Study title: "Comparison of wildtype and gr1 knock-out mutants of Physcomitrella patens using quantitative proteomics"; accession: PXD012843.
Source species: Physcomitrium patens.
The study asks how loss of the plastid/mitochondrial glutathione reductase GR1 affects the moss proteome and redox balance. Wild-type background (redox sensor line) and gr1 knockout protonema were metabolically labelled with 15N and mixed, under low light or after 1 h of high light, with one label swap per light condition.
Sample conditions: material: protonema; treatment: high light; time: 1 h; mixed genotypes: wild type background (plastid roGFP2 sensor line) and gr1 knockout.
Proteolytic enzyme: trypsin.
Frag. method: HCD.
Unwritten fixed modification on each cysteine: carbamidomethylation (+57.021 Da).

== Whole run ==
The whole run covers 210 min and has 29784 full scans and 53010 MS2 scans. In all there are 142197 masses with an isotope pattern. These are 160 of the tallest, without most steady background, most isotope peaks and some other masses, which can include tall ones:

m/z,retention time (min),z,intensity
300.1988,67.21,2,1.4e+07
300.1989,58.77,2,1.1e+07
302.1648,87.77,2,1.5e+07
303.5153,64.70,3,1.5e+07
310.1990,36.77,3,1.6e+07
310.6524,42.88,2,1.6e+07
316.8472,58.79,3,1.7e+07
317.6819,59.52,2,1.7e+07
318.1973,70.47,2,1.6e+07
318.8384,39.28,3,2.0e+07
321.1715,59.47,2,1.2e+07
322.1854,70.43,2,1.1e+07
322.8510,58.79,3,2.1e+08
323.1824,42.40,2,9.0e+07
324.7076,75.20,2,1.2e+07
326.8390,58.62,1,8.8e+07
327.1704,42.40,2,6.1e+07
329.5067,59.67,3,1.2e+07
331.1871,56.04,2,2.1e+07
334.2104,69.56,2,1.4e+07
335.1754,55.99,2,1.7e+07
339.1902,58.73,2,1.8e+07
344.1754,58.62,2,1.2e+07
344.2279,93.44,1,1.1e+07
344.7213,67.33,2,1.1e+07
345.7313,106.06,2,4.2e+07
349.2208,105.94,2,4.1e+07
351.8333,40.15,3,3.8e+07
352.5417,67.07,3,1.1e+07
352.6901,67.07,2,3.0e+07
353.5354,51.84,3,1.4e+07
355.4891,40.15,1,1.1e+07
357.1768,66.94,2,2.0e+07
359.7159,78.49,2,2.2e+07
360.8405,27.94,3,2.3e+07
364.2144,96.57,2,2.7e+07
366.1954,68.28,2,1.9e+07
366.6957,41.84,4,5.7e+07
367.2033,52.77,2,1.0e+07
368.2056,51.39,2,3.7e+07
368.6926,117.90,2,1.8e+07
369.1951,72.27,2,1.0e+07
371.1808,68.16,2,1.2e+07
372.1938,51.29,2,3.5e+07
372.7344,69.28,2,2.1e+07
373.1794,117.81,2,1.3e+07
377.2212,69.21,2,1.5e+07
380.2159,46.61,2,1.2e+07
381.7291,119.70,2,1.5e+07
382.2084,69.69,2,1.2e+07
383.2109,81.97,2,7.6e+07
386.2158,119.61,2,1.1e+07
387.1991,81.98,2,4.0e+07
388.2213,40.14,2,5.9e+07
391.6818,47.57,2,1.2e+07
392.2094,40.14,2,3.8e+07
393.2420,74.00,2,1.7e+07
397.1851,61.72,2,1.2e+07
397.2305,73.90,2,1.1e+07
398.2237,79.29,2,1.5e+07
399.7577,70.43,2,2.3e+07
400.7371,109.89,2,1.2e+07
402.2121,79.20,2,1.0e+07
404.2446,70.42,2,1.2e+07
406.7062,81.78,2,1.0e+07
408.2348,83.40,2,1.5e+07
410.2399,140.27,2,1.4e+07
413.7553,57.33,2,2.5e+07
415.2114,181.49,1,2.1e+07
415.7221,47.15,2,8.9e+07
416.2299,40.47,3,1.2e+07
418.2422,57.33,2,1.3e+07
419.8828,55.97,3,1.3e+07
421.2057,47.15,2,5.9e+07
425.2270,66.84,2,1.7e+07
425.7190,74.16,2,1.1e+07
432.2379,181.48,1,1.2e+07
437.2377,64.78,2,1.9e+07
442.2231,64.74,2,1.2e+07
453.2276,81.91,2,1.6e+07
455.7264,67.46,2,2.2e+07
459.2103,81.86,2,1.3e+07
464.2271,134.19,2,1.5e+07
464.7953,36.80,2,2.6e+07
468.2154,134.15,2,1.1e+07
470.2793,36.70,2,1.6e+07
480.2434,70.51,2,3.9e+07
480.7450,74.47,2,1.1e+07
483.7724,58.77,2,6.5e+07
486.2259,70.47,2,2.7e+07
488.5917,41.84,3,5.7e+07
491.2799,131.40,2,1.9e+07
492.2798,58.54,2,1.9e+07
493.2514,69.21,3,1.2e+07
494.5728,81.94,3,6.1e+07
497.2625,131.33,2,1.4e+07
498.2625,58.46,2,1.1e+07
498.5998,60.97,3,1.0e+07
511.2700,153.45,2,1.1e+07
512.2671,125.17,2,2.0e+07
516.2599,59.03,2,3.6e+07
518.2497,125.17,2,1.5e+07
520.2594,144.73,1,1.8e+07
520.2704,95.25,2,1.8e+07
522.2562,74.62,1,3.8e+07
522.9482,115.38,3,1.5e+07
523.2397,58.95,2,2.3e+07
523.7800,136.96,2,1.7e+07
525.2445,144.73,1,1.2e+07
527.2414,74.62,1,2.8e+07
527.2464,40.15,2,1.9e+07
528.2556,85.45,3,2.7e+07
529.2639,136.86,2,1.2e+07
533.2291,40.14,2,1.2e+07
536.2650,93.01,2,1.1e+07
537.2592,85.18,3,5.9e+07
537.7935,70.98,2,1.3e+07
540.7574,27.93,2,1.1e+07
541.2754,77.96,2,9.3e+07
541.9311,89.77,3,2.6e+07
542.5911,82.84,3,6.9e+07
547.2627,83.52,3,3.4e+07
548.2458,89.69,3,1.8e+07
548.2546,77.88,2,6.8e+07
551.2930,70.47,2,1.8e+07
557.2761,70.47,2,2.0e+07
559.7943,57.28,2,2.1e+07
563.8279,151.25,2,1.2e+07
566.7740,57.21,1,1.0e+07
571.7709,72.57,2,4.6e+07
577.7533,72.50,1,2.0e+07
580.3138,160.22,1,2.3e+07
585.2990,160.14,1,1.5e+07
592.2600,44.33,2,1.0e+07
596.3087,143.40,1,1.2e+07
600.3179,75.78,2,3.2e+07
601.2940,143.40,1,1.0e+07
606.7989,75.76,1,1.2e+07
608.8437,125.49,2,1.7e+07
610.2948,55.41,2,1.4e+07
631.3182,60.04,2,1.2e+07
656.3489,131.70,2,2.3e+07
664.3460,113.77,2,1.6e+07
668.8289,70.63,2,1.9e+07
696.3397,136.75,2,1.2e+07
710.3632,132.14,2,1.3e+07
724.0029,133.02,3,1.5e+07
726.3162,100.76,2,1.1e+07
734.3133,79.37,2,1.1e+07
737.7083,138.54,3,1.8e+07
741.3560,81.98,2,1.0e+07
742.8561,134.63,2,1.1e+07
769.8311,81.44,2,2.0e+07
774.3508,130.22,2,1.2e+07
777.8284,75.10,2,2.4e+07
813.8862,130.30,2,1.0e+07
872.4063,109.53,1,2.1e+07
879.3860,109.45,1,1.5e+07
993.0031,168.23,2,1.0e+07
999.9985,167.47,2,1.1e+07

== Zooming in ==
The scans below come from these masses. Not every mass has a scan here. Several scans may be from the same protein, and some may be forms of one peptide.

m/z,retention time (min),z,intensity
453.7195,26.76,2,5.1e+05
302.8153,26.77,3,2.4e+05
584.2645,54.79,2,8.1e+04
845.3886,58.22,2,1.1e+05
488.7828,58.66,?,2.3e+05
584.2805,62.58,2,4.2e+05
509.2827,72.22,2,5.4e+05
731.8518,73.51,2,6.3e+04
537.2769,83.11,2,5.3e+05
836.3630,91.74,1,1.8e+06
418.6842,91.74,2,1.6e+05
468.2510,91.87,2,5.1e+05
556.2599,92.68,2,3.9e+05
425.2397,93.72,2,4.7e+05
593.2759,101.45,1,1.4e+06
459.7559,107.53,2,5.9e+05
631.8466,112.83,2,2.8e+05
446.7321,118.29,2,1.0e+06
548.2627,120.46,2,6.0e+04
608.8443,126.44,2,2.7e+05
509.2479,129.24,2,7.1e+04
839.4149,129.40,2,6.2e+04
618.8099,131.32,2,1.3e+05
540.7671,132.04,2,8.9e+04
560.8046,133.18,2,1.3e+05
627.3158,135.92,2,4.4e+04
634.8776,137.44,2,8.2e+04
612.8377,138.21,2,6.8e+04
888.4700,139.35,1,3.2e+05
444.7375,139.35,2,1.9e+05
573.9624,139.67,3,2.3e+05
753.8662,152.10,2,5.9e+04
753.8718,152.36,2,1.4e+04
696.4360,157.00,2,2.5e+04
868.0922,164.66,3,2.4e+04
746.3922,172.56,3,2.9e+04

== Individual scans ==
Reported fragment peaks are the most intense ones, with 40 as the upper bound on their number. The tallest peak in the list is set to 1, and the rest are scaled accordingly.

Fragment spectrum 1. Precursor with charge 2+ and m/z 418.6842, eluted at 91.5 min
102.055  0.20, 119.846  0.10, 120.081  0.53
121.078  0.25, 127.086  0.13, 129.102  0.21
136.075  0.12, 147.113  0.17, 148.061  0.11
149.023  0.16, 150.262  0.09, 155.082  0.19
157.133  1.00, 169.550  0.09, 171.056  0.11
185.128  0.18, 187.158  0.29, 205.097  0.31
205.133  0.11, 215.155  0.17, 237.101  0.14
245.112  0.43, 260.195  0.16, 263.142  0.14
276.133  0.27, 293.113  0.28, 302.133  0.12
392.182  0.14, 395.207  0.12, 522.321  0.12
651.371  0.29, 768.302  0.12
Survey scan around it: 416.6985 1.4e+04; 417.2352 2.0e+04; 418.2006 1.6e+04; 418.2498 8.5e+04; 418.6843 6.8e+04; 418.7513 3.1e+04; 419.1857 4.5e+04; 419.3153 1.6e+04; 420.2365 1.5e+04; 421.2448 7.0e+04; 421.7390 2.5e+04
Peak annotations: 148.061 = y(1), 245.112 = y(2), 302.133 = y(3), 205.097 = b(2), 276.133 = b(3), 102.055 = E immonium, 120.081 = F immonium
Peptide call: FGAVCGPE, probability 0.98
Source protein: Chlorophyll a-b binding protein, chloroplastic (LOC112281732, A0A2K1KQ91)

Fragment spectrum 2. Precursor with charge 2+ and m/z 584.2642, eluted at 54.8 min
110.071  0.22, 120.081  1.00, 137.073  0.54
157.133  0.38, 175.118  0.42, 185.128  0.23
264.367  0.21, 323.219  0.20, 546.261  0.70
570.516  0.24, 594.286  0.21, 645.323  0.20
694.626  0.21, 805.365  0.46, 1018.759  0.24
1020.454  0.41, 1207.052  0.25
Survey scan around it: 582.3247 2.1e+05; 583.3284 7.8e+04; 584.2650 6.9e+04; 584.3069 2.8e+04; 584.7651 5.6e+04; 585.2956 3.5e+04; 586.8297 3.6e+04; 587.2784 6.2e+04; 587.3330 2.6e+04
Peak annotations: 175.118 = y(1), 546.261 = y(5), 645.323 = y(6), 805.365 = y(7), 1020.454 = y(10), 120.081 = F immonium
Peptide call: FGGTCVGNAER, probability 0.95
Source protein: ACT domain-containing protein (LOC112277534, A0A2K1IDZ6)

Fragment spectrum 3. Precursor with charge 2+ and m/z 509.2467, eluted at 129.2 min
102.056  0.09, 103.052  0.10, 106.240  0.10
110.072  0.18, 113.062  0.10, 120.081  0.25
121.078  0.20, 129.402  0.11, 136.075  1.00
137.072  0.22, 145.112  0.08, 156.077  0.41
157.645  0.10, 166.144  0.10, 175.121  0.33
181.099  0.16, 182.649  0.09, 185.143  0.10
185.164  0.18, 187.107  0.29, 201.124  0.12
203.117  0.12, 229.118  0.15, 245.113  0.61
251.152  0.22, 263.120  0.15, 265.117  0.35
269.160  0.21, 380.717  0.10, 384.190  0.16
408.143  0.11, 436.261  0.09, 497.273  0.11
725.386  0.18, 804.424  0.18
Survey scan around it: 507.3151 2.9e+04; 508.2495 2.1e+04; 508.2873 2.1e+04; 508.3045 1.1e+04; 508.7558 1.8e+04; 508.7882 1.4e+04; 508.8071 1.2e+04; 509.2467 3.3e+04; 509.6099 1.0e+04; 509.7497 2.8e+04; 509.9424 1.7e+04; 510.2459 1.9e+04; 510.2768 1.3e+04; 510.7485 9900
Peak annotations: 156.077 = y(1), 269.160 = y(2), 384.190 = y(3), 497.273 = y(4), 725.386 = y(6), 408.143 = b(3), 251.152 = y(2)-H2O, 265.117 = a(2), 102.056 = E immonium, 110.072 = H immonium, 136.075 = Y immonium
Peptide call: YEDIIDLH, probability 0.99
Source protein: Reticulon-like protein (LOC112289448, A0A2K1JPG2)

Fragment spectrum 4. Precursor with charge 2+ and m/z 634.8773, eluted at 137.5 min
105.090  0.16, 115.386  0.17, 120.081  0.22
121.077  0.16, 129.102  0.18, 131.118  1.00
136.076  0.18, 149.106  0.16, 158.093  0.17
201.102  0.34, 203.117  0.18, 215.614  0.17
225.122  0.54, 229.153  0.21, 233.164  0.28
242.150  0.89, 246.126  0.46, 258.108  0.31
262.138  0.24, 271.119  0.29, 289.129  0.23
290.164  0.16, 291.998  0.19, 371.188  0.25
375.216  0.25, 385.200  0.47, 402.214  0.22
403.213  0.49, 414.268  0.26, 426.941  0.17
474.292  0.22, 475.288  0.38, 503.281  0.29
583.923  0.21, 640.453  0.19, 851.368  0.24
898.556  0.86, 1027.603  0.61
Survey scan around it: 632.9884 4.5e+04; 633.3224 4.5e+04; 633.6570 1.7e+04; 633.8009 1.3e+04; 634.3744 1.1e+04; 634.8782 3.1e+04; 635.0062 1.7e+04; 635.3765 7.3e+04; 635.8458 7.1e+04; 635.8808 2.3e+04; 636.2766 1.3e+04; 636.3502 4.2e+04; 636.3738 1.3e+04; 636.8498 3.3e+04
Peak annotations: 262.138 = y(2), 474.292 = y(4), 898.556 = y(8), 1027.603 = y(9), 242.150 = b(2), 371.188 = b(3), 129.102 = y(1)-H2O, 225.122 = b(2)-NH3
Peptide call: LQEPTLIIVDK, probability 0.90
Source protein: Uncharacterized protein (LOC112295357, A0A2K1IZW7)

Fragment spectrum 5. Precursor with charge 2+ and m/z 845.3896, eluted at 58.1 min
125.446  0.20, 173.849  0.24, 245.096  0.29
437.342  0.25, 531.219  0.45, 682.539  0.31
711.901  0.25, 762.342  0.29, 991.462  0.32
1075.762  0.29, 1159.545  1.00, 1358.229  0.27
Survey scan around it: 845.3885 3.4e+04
Peak annotations: 991.462 = y(10), 1159.545 = y(12), 245.096 = b(2), 531.219 = b(5)
Peptide call: M(ox)PASQPAPSSGYGPGNR, probability 0.60
Source protein: Reticulon-like protein (LOC112289448, A0A2K1JPG2), if the peptide is right

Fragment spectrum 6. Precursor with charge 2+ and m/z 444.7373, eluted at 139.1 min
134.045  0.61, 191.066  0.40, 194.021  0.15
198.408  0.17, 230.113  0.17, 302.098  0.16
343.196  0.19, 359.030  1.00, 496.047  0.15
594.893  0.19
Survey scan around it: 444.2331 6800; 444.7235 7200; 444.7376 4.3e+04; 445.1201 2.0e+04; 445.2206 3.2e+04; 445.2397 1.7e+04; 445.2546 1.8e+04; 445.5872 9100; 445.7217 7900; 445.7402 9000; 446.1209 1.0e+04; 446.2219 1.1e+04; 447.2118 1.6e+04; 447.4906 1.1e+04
Peak annotations: 134.045 = y(1), 191.066 = y(2), 230.113 = b(3), 343.196 = b(4), 302.098 = y(3)-H2O
Peptide call: TGALLLEGD, probability 0.99
Source protein: Chlorophyll a-b binding protein, chloroplastic (LOC112281732, A0A2K1KQ91)

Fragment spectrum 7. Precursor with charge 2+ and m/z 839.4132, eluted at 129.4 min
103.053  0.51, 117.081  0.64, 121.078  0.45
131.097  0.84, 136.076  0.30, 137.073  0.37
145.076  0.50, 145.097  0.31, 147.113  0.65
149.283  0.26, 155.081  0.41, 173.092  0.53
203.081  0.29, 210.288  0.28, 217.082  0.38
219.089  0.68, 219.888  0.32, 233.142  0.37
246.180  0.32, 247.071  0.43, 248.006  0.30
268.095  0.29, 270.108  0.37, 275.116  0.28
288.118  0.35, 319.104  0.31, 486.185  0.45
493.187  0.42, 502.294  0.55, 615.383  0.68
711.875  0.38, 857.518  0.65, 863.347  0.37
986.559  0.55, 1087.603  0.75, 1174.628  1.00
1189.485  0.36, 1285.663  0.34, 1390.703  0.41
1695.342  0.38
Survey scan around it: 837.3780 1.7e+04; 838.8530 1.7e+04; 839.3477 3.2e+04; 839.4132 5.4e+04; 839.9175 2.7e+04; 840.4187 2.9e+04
Peak annotations: 147.113 = y(1), 246.180 = y(2), 502.294 = y(5), 615.383 = y(6), 857.518 = y(8), 986.559 = y(9), 1087.603 = y(10), 1174.628 = y(11), 1390.703 = y(13), 173.092 = b(2), 288.118 = b(3), 1285.663 = y(12)-H2O, 155.081 = b(2)-H2O, 270.108 = b(3)-H2O, 486.185 = b(5)-H2O, 145.097 = a(2), 217.082 = internal-TD
Peptide call: ATDSESTEEILNAAVK, probability 0.99
Source protein: Pyruvate kinase (LOC112294523, A9TZX1)

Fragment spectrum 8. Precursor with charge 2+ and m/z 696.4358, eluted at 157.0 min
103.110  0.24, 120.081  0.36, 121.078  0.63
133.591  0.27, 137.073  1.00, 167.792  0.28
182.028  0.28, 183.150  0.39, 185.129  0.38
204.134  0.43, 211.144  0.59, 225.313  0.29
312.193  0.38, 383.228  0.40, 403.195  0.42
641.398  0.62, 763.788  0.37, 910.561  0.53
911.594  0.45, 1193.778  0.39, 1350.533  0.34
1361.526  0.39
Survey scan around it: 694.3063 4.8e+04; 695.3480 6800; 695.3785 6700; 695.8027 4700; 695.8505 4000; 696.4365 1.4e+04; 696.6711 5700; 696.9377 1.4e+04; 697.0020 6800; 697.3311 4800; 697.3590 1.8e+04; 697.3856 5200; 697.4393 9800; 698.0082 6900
Peak annotations: 204.134 = y(2), 641.398 = y(7), 910.561 = y(10), 1193.778 = y(13), 312.193 = b(3), 383.228 = b(4)
Peptide call: TPLAVGLVGPGLIGK, probability 0.90
Source protein: ACT domain-containing protein (LOC112277534, A0A2K1IDZ6)

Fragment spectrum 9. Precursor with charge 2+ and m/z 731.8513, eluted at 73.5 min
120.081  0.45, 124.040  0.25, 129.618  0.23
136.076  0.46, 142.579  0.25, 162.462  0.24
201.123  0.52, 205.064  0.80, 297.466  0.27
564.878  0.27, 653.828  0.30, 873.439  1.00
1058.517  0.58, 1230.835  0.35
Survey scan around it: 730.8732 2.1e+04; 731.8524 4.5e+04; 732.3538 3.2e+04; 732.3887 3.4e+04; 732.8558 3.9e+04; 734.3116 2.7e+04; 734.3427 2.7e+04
Peak annotations: 873.439 = y(8), 1058.517 = y(11), 205.064 = b(2)
Peptide call: GM(ox)LSGGAPLSGDTQR, probability 0.60
Source protein: AMP-dependent synthetase/ligase domain-containing protein (LOC112274105, A9U3Q4), if the peptide is right

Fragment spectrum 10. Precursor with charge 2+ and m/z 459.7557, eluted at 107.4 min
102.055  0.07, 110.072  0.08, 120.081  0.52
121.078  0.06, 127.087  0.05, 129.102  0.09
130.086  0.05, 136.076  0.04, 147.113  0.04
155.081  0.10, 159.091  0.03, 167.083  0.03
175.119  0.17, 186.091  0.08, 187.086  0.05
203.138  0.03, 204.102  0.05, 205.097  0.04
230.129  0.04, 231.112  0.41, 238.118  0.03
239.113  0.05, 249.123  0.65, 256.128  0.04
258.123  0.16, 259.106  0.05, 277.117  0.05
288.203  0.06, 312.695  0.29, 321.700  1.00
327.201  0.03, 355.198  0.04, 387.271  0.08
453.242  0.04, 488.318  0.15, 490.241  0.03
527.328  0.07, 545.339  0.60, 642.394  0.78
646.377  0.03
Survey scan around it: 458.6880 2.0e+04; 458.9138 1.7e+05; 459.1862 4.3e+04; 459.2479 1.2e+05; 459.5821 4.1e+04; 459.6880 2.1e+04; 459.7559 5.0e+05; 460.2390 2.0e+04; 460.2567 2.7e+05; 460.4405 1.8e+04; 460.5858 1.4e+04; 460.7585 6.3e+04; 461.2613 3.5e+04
Peak annotations: 175.119 = y(1), 288.203 = y(2), 387.271 = y(3), 488.318 = y(4), 545.339 = y(5), 642.394 = y(6), 321.700 = y(6)^2, 277.117 = b(2), 527.328 = y(5)-H2O, 312.695 = y(6)-H2O^2, 259.106 = b(2)-H2O, 102.055 = a(1), 249.123 = a(2), 127.087 = internal-PG-CO, 155.081 = internal-PG, 238.118 = internal-PGT-H2O, 256.128 = internal-PGT, 355.198 = internal-PGTV, 120.081 = F immonium
Peptide call: EFPGTVLR, probability 0.99
Source protein: 23 kDa subunit of oxygen evolving system of photosystem II (LOC112278047, A9SBL7)

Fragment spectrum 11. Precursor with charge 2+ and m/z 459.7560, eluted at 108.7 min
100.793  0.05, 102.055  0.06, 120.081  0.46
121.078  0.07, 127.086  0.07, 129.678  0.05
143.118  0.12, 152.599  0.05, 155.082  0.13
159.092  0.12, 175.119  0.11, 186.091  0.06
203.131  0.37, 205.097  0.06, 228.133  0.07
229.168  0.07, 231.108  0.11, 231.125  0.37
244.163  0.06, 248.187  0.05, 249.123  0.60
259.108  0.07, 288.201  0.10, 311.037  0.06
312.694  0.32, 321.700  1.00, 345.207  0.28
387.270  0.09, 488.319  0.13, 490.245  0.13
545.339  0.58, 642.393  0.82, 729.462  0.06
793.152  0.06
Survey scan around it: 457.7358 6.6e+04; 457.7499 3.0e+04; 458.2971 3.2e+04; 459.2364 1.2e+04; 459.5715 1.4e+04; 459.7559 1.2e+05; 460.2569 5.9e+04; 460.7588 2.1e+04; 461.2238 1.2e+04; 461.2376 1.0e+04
Same precursor as scan 10. Recurring here: that scan's y(1), y(2), y(3), y(4), y(5), y(6) and y(6)^2.
Peak annotations: 175.119 = y(1), 288.201 = y(2), 387.270 = y(3), 488.319 = y(4), 545.339 = y(5), 642.393 = y(6), 321.700 = y(6)^2, 312.694 = y(6)-H2O^2, 259.108 = b(2)-H2O, 102.055 = a(1), 249.123 = a(2), 127.086 = internal-PG-CO, 155.082 = internal-PG, 120.081 = F immonium
Peptide call: EFPGTVLR, probability 0.99
Source protein: 23 kDa subunit of oxygen evolving system of photosystem II (LOC112278047, A9SBL7)

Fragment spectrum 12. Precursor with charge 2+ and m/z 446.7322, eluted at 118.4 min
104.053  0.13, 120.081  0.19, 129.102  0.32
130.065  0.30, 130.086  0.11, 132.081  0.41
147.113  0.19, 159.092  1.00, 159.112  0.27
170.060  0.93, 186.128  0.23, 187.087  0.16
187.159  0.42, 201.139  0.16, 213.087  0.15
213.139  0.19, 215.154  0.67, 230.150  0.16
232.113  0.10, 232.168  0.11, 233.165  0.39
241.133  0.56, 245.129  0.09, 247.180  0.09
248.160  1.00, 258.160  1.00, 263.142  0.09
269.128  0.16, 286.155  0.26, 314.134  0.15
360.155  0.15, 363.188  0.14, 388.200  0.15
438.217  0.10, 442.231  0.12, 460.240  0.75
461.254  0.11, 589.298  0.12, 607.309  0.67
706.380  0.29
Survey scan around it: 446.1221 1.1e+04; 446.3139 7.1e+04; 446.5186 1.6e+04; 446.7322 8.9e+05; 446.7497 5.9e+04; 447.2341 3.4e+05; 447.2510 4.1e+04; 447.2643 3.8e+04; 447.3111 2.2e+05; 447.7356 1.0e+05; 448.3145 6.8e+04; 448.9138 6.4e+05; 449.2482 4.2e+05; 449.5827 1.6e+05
Peak annotations: 147.113 = y(1), 248.160 = y(2), 363.188 = y(3), 460.240 = y(4), 607.309 = y(5), 706.380 = y(6), 286.155 = b(2), 129.102 = y(1)-H2O, 130.086 = y(1)-NH3, 230.150 = y(2)-H2O, 442.231 = y(4)-H2O, 589.298 = y(5)-H2O, 258.160 = a(2), 438.217 = precursor-NH3^2, 213.087 = internal-PD, 245.129 = internal-FP, 314.134 = internal-PDT, 360.155 = internal-FPD, 120.081 = F immonium, 159.092 = W immonium
Peptide call: WVFPDTK, probability 0.99
Source protein: Adenosylhomocysteinase (LOC112295965, A9RPK9)

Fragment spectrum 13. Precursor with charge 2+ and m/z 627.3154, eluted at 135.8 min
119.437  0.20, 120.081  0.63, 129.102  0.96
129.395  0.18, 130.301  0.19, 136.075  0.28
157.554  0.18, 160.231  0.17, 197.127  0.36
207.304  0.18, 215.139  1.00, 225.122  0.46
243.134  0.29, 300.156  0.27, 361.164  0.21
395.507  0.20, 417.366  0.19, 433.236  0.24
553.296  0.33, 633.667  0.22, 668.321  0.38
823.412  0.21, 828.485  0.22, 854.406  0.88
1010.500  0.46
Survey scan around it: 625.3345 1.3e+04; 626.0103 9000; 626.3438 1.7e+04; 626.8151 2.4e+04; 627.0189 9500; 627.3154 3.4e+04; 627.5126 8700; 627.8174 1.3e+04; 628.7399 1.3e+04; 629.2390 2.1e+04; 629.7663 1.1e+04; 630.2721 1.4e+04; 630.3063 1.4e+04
Peak annotations: 553.296 = y(5), 668.321 = y(6), 854.406 = y(7), 1010.500 = y(9), 243.134 = b(2), 300.156 = b(3), 129.102 = y(1)-H2O, 225.122 = b(2)-H2O, 215.139 = a(2), 136.075 = Y immonium
Peptide call: ELGVWDSYGVK via the M+1 peak, probability 0.99
Source protein: T-complex protein 1 subunit gamma (LOC112289967, A0A2K1JPT0)

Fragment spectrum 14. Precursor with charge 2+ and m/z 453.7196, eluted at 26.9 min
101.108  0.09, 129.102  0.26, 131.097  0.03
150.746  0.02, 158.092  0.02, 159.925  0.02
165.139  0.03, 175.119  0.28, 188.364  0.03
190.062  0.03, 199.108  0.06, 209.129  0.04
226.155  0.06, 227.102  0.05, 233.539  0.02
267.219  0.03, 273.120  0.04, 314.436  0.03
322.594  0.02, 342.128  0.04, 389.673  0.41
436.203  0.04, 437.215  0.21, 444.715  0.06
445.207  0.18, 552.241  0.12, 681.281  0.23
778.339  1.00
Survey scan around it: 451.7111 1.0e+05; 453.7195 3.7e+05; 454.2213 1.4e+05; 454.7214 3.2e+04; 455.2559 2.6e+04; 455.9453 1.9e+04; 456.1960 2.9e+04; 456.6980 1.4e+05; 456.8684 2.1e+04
Peak annotations: 175.119 = y(1), 437.215 = y(3), 552.241 = y(4), 681.281 = y(5), 778.339 = y(6), 389.673 = y(6)^2, 226.155 = b(2), 158.092 = y(1)-NH3, 273.120 = y(2)-NH3, 209.129 = b(2)-NH3, 227.102 = b(4)-NH3^2, 101.108 = a(1), 444.715 = precursor-H2O^2, 445.207 = precursor-NH3^2, 342.128 = internal-PED
Peptide call: KPEDFDR, probability 0.99
Source protein: Chlorophyll a-b binding protein, chloroplastic (LOC112281732, A0A2K1KQ91)

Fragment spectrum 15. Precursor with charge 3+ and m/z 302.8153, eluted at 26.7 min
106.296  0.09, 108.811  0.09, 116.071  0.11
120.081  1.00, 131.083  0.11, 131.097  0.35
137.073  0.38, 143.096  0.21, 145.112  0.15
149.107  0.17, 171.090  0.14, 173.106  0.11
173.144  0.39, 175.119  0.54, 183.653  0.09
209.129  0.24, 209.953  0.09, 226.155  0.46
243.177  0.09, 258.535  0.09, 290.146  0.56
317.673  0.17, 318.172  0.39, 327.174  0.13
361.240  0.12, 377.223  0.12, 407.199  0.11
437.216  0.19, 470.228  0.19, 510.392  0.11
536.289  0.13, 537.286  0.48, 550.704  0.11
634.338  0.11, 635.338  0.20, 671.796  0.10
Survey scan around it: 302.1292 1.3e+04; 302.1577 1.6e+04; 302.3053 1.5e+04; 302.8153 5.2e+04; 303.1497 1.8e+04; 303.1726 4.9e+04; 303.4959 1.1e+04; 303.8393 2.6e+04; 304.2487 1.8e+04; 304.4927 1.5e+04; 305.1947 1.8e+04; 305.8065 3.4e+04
The same neutral mass as scan 14, in a different charge state and at about the same time. The peaks in common include scan 14's b(2), y(1) and y(3).
Peak annotations: 175.119 = y(1), 290.146 = y(2), 437.216 = y(3), 226.155 = b(2), 470.228 = b(4), 209.129 = b(2)-NH3, 120.081 = F immonium
Peptide call: KPEDFDR, probability 0.90
Source protein: Chlorophyll a-b binding protein, chloroplastic (LOC112281732, A0A2K1KQ91)

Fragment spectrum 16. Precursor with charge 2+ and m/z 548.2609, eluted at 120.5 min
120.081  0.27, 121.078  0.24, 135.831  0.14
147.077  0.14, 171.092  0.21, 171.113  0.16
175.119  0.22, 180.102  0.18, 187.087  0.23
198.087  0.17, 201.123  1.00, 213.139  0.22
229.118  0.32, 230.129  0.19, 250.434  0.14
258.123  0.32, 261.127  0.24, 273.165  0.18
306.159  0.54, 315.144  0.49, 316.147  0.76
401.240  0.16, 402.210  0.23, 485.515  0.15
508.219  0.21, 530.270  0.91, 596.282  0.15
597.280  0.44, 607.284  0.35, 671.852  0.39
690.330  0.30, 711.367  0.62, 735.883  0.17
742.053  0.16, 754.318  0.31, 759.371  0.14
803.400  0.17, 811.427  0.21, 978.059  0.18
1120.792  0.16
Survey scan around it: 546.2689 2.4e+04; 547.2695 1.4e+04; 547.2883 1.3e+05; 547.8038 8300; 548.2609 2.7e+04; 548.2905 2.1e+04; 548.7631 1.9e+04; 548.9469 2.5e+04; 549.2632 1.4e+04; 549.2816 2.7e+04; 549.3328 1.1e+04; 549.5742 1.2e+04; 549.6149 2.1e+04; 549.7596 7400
Peak annotations: 175.119 = y(1), 306.159 = y(2), 508.219 = y(4), 607.284 = y(5), 754.318 = y(6), 229.118 = b(2), 201.123 = a(2)
Peptide call: DIIM(ox)VSDMR, probability 0.99
Source protein: Adenosylhomocysteinase (LOC112295965, A9RPK9)

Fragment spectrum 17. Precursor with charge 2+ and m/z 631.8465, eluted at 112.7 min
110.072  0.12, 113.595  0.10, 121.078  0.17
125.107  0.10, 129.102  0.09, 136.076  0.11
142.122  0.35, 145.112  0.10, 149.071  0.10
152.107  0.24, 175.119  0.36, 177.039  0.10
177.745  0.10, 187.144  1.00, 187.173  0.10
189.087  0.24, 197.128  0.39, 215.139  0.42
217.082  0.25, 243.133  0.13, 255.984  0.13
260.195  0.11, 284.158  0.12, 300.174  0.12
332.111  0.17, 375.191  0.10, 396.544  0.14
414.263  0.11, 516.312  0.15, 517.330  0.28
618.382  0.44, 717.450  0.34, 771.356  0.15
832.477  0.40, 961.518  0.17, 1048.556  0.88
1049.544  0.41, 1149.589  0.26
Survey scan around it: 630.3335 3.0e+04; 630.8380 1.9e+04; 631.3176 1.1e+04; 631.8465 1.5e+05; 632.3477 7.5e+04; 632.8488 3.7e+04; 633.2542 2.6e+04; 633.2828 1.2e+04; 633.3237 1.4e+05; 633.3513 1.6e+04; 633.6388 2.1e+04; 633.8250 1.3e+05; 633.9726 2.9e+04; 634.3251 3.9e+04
Peak annotations: 260.195 = y(2), 517.330 = y(5), 618.382 = y(6), 717.450 = y(7), 832.477 = y(8), 961.518 = y(9), 1048.556 = y(10), 1149.589 = y(11), 215.139 = b(2), 129.102 = y(1)-H2O, 197.128 = b(2)-H2O, 284.158 = b(3)-H2O, 187.144 = a(2), 189.087 = internal-TS, 217.082 = internal-SE, 332.111 = internal-SED
Peptide call: LTSEDVTGTVLK, probability 0.99
Source protein: Rhodanese domain-containing protein (LOC112279044, A0A2K1L285)

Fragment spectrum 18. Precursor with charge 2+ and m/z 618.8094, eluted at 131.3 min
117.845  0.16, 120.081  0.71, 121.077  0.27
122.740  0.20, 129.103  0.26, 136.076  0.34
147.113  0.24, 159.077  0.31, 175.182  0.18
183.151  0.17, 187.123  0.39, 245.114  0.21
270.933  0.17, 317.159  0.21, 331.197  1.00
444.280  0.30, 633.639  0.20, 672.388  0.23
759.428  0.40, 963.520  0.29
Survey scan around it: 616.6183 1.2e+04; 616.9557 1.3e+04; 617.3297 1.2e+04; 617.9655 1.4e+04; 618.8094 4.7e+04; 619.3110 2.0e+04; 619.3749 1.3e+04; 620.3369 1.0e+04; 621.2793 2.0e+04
Peak annotations: 147.113 = y(1), 331.197 = y(3), 444.280 = y(4), 672.388 = y(6), 759.428 = y(7), 963.520 = y(9), 159.077 = b(2), 129.103 = y(1)-H2O, 120.081 = F immonium
Peptide call: TGDGFSLDIPSK, probability 0.99
Source protein: 23 kDa subunit of oxygen evolving system of photosystem II (LOC112278047, A9SBL7)

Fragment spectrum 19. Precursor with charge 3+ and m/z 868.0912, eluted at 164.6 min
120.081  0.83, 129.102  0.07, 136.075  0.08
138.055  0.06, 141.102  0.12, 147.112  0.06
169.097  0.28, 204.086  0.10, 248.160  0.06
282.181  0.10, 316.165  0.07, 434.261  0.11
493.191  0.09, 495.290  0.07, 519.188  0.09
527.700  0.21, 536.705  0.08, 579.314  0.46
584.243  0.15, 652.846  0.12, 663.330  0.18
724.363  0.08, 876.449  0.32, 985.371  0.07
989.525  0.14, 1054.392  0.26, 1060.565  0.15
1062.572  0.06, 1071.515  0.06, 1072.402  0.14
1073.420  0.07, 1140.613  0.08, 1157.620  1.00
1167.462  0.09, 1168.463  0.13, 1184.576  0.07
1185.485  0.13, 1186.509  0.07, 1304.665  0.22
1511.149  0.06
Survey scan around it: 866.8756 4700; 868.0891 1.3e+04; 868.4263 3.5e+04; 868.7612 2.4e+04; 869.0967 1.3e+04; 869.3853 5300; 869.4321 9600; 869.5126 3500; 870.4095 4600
Peak annotations: 147.112 = y(1), 248.160 = y(2), 434.261 = y(4), 663.330 = y(6), 876.449 = y(8), 989.525 = y(9), 1060.565 = y(10), 1157.620 = y(11), 579.314 = y(11)^2, 1304.665 = y(12), 652.846 = y(12)^2, 985.371 = b(8), 1072.402 = b(9), 1185.485 = b(10), 129.102 = y(1)-H2O, 1054.392 = b(9)-H2O, 1167.462 = b(10)-H2O, 1168.463 = b(10)-NH3, 141.102 = internal-PA-CO, 169.097 = internal-PA, 282.181 = internal-PAI, 316.165 = internal-FPA, 495.290 = internal-PAINV, 120.081 = F immonium, 136.075 = Y immonium
Peptide call: LYQM(ox)M(ox)DNGSLLFPAINVNDSVTK, probability 0.99
Source protein: Adenosylhomocysteinase (LOC112295965, A9RPK9)

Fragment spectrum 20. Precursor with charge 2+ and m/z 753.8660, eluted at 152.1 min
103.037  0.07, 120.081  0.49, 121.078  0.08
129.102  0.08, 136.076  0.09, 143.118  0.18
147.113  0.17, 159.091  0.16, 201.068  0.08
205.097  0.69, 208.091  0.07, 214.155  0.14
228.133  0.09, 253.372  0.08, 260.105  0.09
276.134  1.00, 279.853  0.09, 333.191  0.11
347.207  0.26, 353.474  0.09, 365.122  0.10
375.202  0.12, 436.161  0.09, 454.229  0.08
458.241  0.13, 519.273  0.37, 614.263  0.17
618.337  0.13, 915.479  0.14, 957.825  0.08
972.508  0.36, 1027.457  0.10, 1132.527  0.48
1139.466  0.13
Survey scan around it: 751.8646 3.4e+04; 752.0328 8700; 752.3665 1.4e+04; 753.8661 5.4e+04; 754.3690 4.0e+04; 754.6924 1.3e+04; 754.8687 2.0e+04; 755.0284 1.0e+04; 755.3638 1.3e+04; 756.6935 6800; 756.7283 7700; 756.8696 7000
Compared with scan 1, this peptide measures about 670.36 Da heavier. The peaks in common include scan 1's b(2) and b(3). Shifted by that mass: that scan's y(2) to 915.479 (y(7) here), y(3) to 972.508 (y(8) here).
Peak annotations: 147.113 = y(1), 333.191 = y(2), 519.273 = y(3), 618.337 = y(4), 915.479 = y(7), 458.241 = y(7)^2, 972.508 = y(8), 1132.527 = y(9), 205.097 = b(2), 276.134 = b(3), 375.202 = b(4), 129.102 = y(1)-H2O, 347.207 = a(4), 228.133 = internal-GAV, 260.105 = internal-VC, 120.081 = F immonium, 159.091 = W immonium
Peptide call: FGAVCGPEAVWWK, probability 0.99
Source protein: Chlorophyll a-b binding protein, chloroplastic (LOC112281732, A0A2K1KQ91)

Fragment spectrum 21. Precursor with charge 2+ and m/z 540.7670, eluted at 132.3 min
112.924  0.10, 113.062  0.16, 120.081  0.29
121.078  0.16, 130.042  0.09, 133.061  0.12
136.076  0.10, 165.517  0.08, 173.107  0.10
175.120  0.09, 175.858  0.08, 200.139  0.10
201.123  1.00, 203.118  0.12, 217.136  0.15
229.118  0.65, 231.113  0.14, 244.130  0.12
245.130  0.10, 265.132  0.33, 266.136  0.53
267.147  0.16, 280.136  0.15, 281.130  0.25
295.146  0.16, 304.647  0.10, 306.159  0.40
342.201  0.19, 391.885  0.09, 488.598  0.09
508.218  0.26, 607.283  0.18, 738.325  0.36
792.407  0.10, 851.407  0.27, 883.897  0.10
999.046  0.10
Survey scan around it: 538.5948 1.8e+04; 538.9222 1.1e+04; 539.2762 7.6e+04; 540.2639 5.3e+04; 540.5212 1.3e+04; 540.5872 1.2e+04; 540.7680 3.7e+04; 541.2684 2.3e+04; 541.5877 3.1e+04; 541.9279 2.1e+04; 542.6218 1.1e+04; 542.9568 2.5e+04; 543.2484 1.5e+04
Peak annotations: 175.120 = y(1), 306.159 = y(2), 508.218 = y(4), 607.283 = y(5), 738.325 = y(6), 851.407 = y(7), 229.118 = b(2), 342.201 = b(3), 201.123 = a(2), 217.136 = internal-IM-CO, 245.130 = internal-IM
Peptide call: DIIMVSDMR via the M+1 peak, probability 0.99
Source protein: Adenosylhomocysteinase (LOC112295965, A9RPK9)

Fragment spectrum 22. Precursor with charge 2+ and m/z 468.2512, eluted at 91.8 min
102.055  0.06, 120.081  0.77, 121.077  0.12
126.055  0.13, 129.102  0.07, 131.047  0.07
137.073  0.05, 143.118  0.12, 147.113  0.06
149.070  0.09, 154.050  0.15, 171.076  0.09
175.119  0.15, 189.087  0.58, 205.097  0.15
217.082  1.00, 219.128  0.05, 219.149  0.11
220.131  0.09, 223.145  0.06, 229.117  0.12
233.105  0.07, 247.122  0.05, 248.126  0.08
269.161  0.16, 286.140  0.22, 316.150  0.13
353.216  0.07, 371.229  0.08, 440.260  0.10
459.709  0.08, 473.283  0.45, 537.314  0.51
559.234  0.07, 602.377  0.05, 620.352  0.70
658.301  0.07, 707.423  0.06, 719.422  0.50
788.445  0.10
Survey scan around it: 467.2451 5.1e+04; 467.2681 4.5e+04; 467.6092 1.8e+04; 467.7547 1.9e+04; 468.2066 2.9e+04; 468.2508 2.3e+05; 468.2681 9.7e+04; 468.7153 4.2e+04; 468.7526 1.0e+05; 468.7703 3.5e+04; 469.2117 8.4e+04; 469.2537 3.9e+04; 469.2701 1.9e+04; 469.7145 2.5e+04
Peak annotations: 175.119 = y(1), 473.283 = y(4), 620.352 = y(5), 316.150 = b(3), 120.081 = F immonium
Peptide call: ISDFGLQR, probability 0.35
Source protein: Protein kinase domain-containing protein (LOC112295056, A0A2K1J1Y1), if the peptide is right

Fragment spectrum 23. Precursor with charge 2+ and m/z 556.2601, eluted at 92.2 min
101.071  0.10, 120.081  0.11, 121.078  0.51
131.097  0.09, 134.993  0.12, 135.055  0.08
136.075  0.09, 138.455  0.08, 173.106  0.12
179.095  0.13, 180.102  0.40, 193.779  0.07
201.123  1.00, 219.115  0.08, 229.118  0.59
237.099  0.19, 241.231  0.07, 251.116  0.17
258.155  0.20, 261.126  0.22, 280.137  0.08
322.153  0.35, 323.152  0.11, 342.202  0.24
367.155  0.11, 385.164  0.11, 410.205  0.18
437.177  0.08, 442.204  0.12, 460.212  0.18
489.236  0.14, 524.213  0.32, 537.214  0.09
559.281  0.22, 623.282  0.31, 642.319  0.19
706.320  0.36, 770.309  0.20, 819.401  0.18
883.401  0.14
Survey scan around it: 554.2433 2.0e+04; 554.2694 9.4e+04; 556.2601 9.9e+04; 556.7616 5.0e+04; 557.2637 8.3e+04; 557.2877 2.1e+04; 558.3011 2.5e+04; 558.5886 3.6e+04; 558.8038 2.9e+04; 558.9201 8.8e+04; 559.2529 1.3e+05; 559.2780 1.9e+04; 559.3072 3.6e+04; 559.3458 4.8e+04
Against scan 16, the neutral mass is about 16.00 Da heavier. Shared peaks include scan 16's b(2). Moved by the same mass: scan 16's y(2) to 322.153, y(4) to 524.213, y(5) to 623.282, y(6) to 770.309.
Peak annotations: 322.153 = y(2), 437.177 = y(3), 524.213 = y(4), 623.282 = y(5), 770.309 = y(6), 883.401 = y(7), 442.204 = y(7)^2, 229.118 = b(2), 342.202 = b(3), 489.236 = b(4), 258.155 = y(2)-CH4SO, 460.212 = y(4)-CH4SO, 559.281 = y(5)-CH4SO, 706.320 = y(6)-CH4SO, 819.401 = y(7)-CH4SO, 410.205 = y(7)-CH4SO^2, 201.123 = a(2), 261.126 = internal-IM(ox)
Peptide call: DIIM(ox)VSDM(ox)R, probability 0.99
Source protein: Adenosylhomocysteinase (LOC112295965, A9RPK9)

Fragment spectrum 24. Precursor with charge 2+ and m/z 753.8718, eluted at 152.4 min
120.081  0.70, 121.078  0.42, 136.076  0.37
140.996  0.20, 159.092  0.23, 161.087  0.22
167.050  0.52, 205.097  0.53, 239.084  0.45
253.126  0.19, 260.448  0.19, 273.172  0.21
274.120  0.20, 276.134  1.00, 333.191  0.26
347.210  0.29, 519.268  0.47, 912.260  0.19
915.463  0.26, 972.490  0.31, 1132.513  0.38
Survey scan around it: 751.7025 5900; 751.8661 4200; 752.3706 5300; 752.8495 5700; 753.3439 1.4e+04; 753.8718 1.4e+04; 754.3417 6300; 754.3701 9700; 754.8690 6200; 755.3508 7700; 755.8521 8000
The same precursor as scan 20 and at about the same time. Shared peaks include that scan's b(2), b(3), y(2), y(3), y(7), y(8) and y(9).
Peak annotations: 333.191 = y(2), 519.268 = y(3), 915.463 = y(7), 972.490 = y(8), 1132.513 = y(9), 205.097 = b(2), 276.134 = b(3), 120.081 = F immonium, 159.092 = W immonium
Peptide call: FGAVCGPEAVWWK, probability 0.90
Source protein: Chlorophyll a-b binding protein, chloroplastic (LOC112281732, A0A2K1KQ91)

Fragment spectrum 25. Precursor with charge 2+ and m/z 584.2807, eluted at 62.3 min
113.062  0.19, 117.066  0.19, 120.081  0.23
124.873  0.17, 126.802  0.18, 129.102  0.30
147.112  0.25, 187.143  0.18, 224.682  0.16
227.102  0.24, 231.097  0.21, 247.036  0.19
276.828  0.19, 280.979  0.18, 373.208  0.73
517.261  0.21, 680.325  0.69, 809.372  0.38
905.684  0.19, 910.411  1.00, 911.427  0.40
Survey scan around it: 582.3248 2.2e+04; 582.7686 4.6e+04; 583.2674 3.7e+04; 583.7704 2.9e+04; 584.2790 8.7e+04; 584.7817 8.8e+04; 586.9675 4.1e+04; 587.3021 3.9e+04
Peak annotations: 147.112 = y(1), 373.208 = y(3), 517.261 = y(5), 680.325 = y(6), 809.372 = y(7), 910.411 = y(8), 129.102 = y(1)-H2O, 117.066 = a(2), 227.102 = internal-PE, 231.097 = internal-TE
Peptide call: GSITEYGSPEK, probability 0.99
Source protein: 23 kDa subunit of oxygen evolving system of photosystem II (LOC112278047, A9SBL7)

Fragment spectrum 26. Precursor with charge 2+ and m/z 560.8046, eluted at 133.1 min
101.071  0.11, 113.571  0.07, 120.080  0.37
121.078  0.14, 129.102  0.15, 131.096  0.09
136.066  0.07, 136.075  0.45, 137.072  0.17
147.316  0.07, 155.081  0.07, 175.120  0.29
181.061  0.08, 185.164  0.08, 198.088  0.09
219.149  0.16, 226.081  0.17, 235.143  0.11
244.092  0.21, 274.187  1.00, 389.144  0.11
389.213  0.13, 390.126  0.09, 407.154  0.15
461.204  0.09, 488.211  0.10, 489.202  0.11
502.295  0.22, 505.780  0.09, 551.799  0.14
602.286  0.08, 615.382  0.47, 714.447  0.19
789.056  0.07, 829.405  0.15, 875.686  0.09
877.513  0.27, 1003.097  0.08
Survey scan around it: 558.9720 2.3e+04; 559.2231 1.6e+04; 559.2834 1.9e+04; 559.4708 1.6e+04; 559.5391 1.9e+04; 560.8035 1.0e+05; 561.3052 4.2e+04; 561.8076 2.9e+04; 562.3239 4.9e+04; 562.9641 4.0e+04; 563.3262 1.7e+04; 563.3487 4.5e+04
Peak annotations: 175.120 = y(1), 274.187 = y(2), 389.213 = y(3), 502.295 = y(4), 615.382 = y(5), 714.447 = y(6), 877.513 = y(7), 244.092 = b(2), 407.154 = b(3), 226.081 = b(2)-H2O, 389.144 = b(3)-H2O, 390.126 = b(3)-NH3, 488.211 = b(4)-H2O, 489.202 = b(4)-NH3, 602.286 = b(5)-NH3, 829.405 = b(7)-H2O, 101.071 = a(1), 551.799 = precursor-H2O^2, 136.075 = Y immonium
Peptide call: QDYVLIDVR, probability 0.99
Source protein: Rhodanese domain-containing protein (LOC112279044, A0A2K1L285)

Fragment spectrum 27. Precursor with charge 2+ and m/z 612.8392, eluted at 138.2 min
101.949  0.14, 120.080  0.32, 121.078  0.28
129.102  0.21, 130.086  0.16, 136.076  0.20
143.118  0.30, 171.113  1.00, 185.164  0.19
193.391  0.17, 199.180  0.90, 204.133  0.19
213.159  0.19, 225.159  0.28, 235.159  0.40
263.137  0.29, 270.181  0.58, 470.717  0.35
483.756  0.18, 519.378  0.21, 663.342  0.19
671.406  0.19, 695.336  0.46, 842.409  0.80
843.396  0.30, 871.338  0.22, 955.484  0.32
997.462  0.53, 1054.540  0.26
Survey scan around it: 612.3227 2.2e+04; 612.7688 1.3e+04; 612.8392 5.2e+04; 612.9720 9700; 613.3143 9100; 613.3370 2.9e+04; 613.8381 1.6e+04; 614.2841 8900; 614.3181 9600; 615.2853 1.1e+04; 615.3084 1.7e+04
Peak annotations: 204.133 = y(2), 695.336 = y(7), 842.409 = y(8), 955.484 = y(9), 1054.540 = y(10), 171.113 = b(2), 270.181 = b(3), 129.102 = y(1)-H2O, 130.086 = y(1)-NH3, 143.118 = a(2), 185.164 = internal-VI-CO, 213.159 = internal-VI, 120.080 = F immonium, 136.076 = Y immonium
Peptide call: VAVIFGYGDVGK, probability 0.90
Source protein: Adenosylhomocysteinase (LOC112295965, A9RPK9)

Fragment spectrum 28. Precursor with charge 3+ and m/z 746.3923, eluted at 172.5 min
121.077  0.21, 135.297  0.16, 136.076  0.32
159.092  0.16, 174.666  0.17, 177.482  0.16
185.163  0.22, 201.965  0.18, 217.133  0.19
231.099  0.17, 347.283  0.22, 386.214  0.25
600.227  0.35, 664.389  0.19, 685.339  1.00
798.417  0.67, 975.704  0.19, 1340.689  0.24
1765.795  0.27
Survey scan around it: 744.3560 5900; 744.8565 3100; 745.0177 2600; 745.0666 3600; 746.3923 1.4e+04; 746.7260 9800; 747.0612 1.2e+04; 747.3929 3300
Peak annotations: 386.214 = y(4), 685.339 = y(7), 798.417 = y(8), 1340.689 = b(12), 600.227 = b(5)-H2O, 231.099 = internal-ET
Peptide call: (pyro)-QFETEVDKPLGLVLGQNPGGR, probability 0.60
Source protein: Rubredoxin-like domain-containing protein (LOC112287366, A0A2K1JZ67), if the peptide is right

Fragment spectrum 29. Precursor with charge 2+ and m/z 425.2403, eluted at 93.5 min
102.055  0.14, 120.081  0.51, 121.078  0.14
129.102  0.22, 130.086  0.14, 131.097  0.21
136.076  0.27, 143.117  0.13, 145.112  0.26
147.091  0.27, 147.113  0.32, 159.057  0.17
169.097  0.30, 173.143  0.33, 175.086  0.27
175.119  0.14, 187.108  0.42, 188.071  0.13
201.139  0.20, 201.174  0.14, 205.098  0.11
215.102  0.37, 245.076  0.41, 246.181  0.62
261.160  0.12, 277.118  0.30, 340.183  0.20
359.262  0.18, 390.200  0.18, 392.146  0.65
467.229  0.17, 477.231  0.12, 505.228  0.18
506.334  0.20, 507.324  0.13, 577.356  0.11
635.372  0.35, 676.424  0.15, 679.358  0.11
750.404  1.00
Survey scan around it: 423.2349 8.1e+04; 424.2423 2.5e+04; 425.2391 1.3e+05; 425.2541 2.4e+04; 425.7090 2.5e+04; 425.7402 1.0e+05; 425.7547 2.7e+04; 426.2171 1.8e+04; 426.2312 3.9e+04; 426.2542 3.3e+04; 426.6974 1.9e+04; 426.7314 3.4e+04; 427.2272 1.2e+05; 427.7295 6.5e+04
Peak annotations: 147.113 = y(1), 246.181 = y(2), 359.262 = y(3), 506.334 = y(4), 635.372 = y(5), 750.404 = y(6), 215.102 = b(2), 129.102 = y(1)-H2O, 130.086 = y(1)-NH3, 187.108 = a(2), 390.200 = internal-EFI, 392.146 = internal-DEF, 505.228 = internal-DEFI, 102.055 = E immonium, 120.081 = F immonium
Peptide call: VDEFIVK, probability 0.99
Source protein: protein disulfide-isomerase (LOC112281717, A0A2K1KP63)

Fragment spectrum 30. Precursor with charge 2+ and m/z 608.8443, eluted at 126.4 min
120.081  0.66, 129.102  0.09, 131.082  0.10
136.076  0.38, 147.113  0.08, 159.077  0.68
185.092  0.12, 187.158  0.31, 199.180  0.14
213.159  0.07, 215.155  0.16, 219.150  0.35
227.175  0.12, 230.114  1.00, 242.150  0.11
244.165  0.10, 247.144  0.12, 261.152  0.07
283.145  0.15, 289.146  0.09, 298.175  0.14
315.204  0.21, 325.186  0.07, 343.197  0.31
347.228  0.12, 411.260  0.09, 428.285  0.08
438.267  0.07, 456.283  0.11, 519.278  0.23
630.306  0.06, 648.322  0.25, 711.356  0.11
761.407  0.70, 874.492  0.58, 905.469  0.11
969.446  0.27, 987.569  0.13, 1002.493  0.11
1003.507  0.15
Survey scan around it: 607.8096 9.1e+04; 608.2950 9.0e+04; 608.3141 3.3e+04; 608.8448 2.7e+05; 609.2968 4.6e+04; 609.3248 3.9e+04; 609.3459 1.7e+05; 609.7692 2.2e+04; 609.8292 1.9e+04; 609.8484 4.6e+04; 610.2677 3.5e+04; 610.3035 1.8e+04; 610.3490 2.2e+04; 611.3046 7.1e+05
Relative to scan 6, the neutral mass is about 328.21 Da heavier. Shared peaks include scan 6's b(3) and b(4). Moved by the same mass: scan 6's y(2) to 519.278 (y(5) here).
Peak annotations: 147.113 = y(1), 347.228 = y(3), 519.278 = y(5), 648.322 = y(6), 761.407 = y(7), 874.492 = y(8), 987.569 = y(9), 159.077 = b(2), 230.114 = b(3), 343.197 = b(4), 456.283 = b(5), 129.102 = y(1)-H2O, 630.306 = y(6)-H2O, 325.186 = b(4)-H2O, 438.267 = b(5)-H2O, 131.082 = a(2), 315.204 = a(4), 428.285 = a(5), 199.180 = internal-LL-CO, 227.175 = internal-LL, 242.150 = internal-GAL
Peptide call: TGALLLEGDSIK, probability 0.99
Source protein: Chlorophyll a-b binding protein, chloroplastic (LOC112281732, A0A2K1KQ91)

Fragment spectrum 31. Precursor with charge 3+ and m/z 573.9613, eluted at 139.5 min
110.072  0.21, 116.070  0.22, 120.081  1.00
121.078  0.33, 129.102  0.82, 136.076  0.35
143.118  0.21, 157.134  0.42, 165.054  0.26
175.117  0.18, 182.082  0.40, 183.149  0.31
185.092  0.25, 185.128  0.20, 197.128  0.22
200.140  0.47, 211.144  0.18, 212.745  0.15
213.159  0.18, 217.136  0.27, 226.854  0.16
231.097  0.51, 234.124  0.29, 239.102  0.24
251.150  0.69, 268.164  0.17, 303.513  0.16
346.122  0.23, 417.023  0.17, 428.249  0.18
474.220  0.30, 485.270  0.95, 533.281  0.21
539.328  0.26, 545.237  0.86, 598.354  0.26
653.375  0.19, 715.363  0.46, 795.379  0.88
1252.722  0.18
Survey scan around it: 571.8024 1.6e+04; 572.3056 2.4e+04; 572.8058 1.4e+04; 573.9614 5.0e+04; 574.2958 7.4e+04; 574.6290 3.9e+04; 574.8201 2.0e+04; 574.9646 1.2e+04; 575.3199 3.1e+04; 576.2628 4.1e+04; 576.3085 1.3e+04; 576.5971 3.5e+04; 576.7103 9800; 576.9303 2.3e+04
Peak annotations: 231.097 = y(2), 346.122 = y(3), 474.220 = y(4), 715.363 = y(7), 251.150 = b(2), 533.281 = b(6), 795.379 = b(8), 268.164 = internal-PLG, 428.249 = internal-LAKD, 545.237 = internal-PGGAFD, 110.072 = H immonium, 120.081 = F immonium
Peptide call: LHPGGAFDPLGLAKDPD, probability 0.90
Source protein: Chlorophyll a-b binding protein, chloroplastic (LOC112281732, A0A2K1KQ91)

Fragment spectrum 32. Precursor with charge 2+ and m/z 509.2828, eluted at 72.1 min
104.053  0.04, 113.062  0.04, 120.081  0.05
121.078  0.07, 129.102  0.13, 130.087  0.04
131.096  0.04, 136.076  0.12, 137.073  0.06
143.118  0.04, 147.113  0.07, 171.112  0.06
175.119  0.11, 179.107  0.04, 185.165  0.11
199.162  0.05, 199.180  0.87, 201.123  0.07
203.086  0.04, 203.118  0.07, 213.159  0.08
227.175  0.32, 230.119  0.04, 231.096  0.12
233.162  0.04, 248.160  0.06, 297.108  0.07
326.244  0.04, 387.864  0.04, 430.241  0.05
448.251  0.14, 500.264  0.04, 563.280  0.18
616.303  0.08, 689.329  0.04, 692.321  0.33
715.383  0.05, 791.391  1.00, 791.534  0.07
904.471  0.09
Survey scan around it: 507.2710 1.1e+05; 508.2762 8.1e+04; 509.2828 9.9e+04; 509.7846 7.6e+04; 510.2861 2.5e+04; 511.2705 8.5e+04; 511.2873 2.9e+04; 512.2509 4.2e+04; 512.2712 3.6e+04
Peak annotations: 175.119 = y(1), 448.251 = y(4), 563.280 = y(5), 692.321 = y(6), 791.391 = y(7), 904.471 = y(8), 227.175 = b(2), 326.244 = b(3), 430.241 = y(4)-H2O, 199.180 = a(2), 185.165 = internal-IV-CO, 213.159 = internal-IV
Peptide call: IIVEDSSVR, probability 0.99
Source protein: ACT domain-containing protein (LOC112277534, A0A2K1IDZ6)

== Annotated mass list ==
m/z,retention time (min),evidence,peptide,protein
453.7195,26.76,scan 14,KPEDFDR,"Chlorophyll a-b binding protein, chloroplastic (A0A2K1KQ91)"
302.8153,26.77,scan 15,KPEDFDR,"Chlorophyll a-b binding protein, chloroplastic (A0A2K1KQ91)"
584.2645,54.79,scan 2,FGGTCVGNAER,ACT domain-containing protein (A0A2K1IDZ6)
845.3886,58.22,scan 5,M(ox)PASQPAPSSGYGPGNR (uncertain),"Reticulon-like protein (A0A2K1JPG2), if the peptide is right"
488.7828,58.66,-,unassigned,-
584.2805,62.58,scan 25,GSITEYGSPEK,23 kDa subunit of oxygen evolving system of photosystem II (A9SBL7)
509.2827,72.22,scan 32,IIVEDSSVR,ACT domain-containing protein (A0A2K1IDZ6)
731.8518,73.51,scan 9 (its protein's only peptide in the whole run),GM(ox)LSGGAPLSGDTQR (uncertain),"AMP-dependent synthetase/ligase domain-containing protein (A9U3Q4), if the peptide is right (rests on one peptide)"
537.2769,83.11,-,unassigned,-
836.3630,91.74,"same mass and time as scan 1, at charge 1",FGAVCGPE,"Chlorophyll a-b binding protein, chloroplastic (A0A2K1KQ91)"
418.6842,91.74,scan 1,FGAVCGPE,"Chlorophyll a-b binding protein, chloroplastic (A0A2K1KQ91)"
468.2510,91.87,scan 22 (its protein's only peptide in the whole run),ISDFGLQR (only a guess),"Protein kinase domain-containing protein (A0A2K1J1Y1), if the peptide is right (rests on one peptide)"
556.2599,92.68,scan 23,DIIM(ox)VSDM(ox)R,Adenosylhomocysteinase (A9RPK9)
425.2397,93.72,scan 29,VDEFIVK,protein disulfide-isomerase (A0A2K1KP63)
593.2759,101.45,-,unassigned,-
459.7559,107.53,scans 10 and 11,EFPGTVLR,23 kDa subunit of oxygen evolving system of photosystem II (A9SBL7)
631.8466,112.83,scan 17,LTSEDVTGTVLK,Rhodanese domain-containing protein (A0A2K1L285)
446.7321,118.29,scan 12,WVFPDTK,Adenosylhomocysteinase (A9RPK9)
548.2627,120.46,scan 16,DIIM(ox)VSDMR,Adenosylhomocysteinase (A9RPK9)
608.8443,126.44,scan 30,TGALLLEGDSIK,"Chlorophyll a-b binding protein, chloroplastic (A0A2K1KQ91)"
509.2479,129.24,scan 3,YEDIIDLH,Reticulon-like protein (A0A2K1JPG2)
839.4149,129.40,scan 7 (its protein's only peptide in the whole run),ATDSESTEEILNAAVK,Pyruvate kinase (A9TZX1) (rests on one peptide)
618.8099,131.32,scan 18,TGDGFSLDIPSK,23 kDa subunit of oxygen evolving system of photosystem II (A9SBL7)
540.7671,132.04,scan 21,DIIMVSDMR via the M+1 peak,Adenosylhomocysteinase (A9RPK9)
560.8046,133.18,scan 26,QDYVLIDVR,Rhodanese domain-containing protein (A0A2K1L285)
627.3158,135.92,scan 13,ELGVWDSYGVK via the M+1 peak,T-complex protein 1 subunit gamma (A0A2K1JPT0)
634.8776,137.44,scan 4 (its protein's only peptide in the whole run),LQEPTLIIVDK,Uncharacterized protein (A0A2K1IZW7) (rests on one peptide)
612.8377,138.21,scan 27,VAVIFGYGDVGK,Adenosylhomocysteinase (A9RPK9)
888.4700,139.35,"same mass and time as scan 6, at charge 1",TGALLLEGD,"Chlorophyll a-b binding protein, chloroplastic (A0A2K1KQ91)"
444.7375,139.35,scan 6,TGALLLEGD,"Chlorophyll a-b binding protein, chloroplastic (A0A2K1KQ91)"
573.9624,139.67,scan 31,LHPGGAFDPLGLAKDPD,"Chlorophyll a-b binding protein, chloroplastic (A0A2K1KQ91)"
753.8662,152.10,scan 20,FGAVCGPEAVWWK,"Chlorophyll a-b binding protein, chloroplastic (A0A2K1KQ91)"
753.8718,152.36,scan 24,FGAVCGPEAVWWK,"Chlorophyll a-b binding protein, chloroplastic (A0A2K1KQ91)"
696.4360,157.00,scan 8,TPLAVGLVGPGLIGK,ACT domain-containing protein (A0A2K1IDZ6)
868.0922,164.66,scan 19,LYQM(ox)M(ox)DNGSLLFPAINVNDSVTK,Adenosylhomocysteinase (A9RPK9)
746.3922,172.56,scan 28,(pyro)-QFETEVDKPLGLVLGQNPGGR (uncertain),"Rubredoxin-like domain-containing protein (A0A2K1JZ67), if the peptide is right"

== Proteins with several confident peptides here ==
- Scans 1, 6, 14, 15, 20, 24, 30 and 31: 6 peptides of Chlorophyll a-b binding protein, chloroplastic (LOC112281732, A0A2K1KQ91). These scans cover residues 119-125, 153-177 and 219-235 of its 299 residues.
- Scans 2, 8 and 32: 3 peptides of ACT domain-containing protein (LOC112277534, A0A2K1IDZ6). These scans cover residues 105-115, 122-130 and 570-584 of its 930 residues.
- Scans 10, 11, 18 and 25: 3 peptides of 23 kDa subunit of oxygen evolving system of photosystem II (LOC112278047, A9SBL7). These scans cover residues 104-115, 123-130 and 151-161 of its 268 residues.
- Scans 12, 16, 19, 21, 23 and 27: 4 peptides of Adenosylhomocysteinase (LOC112295965, A9RPK9). These scans cover residues 213-235, 264-275, 329-337 and 378-384 of its 485 residues.
- Scans 17 and 26: 2 peptides of Rhodanese domain-containing protein (LOC112279044, A0A2K1L285). These scans cover residues 80-91 and 256-264 of its 419 residues.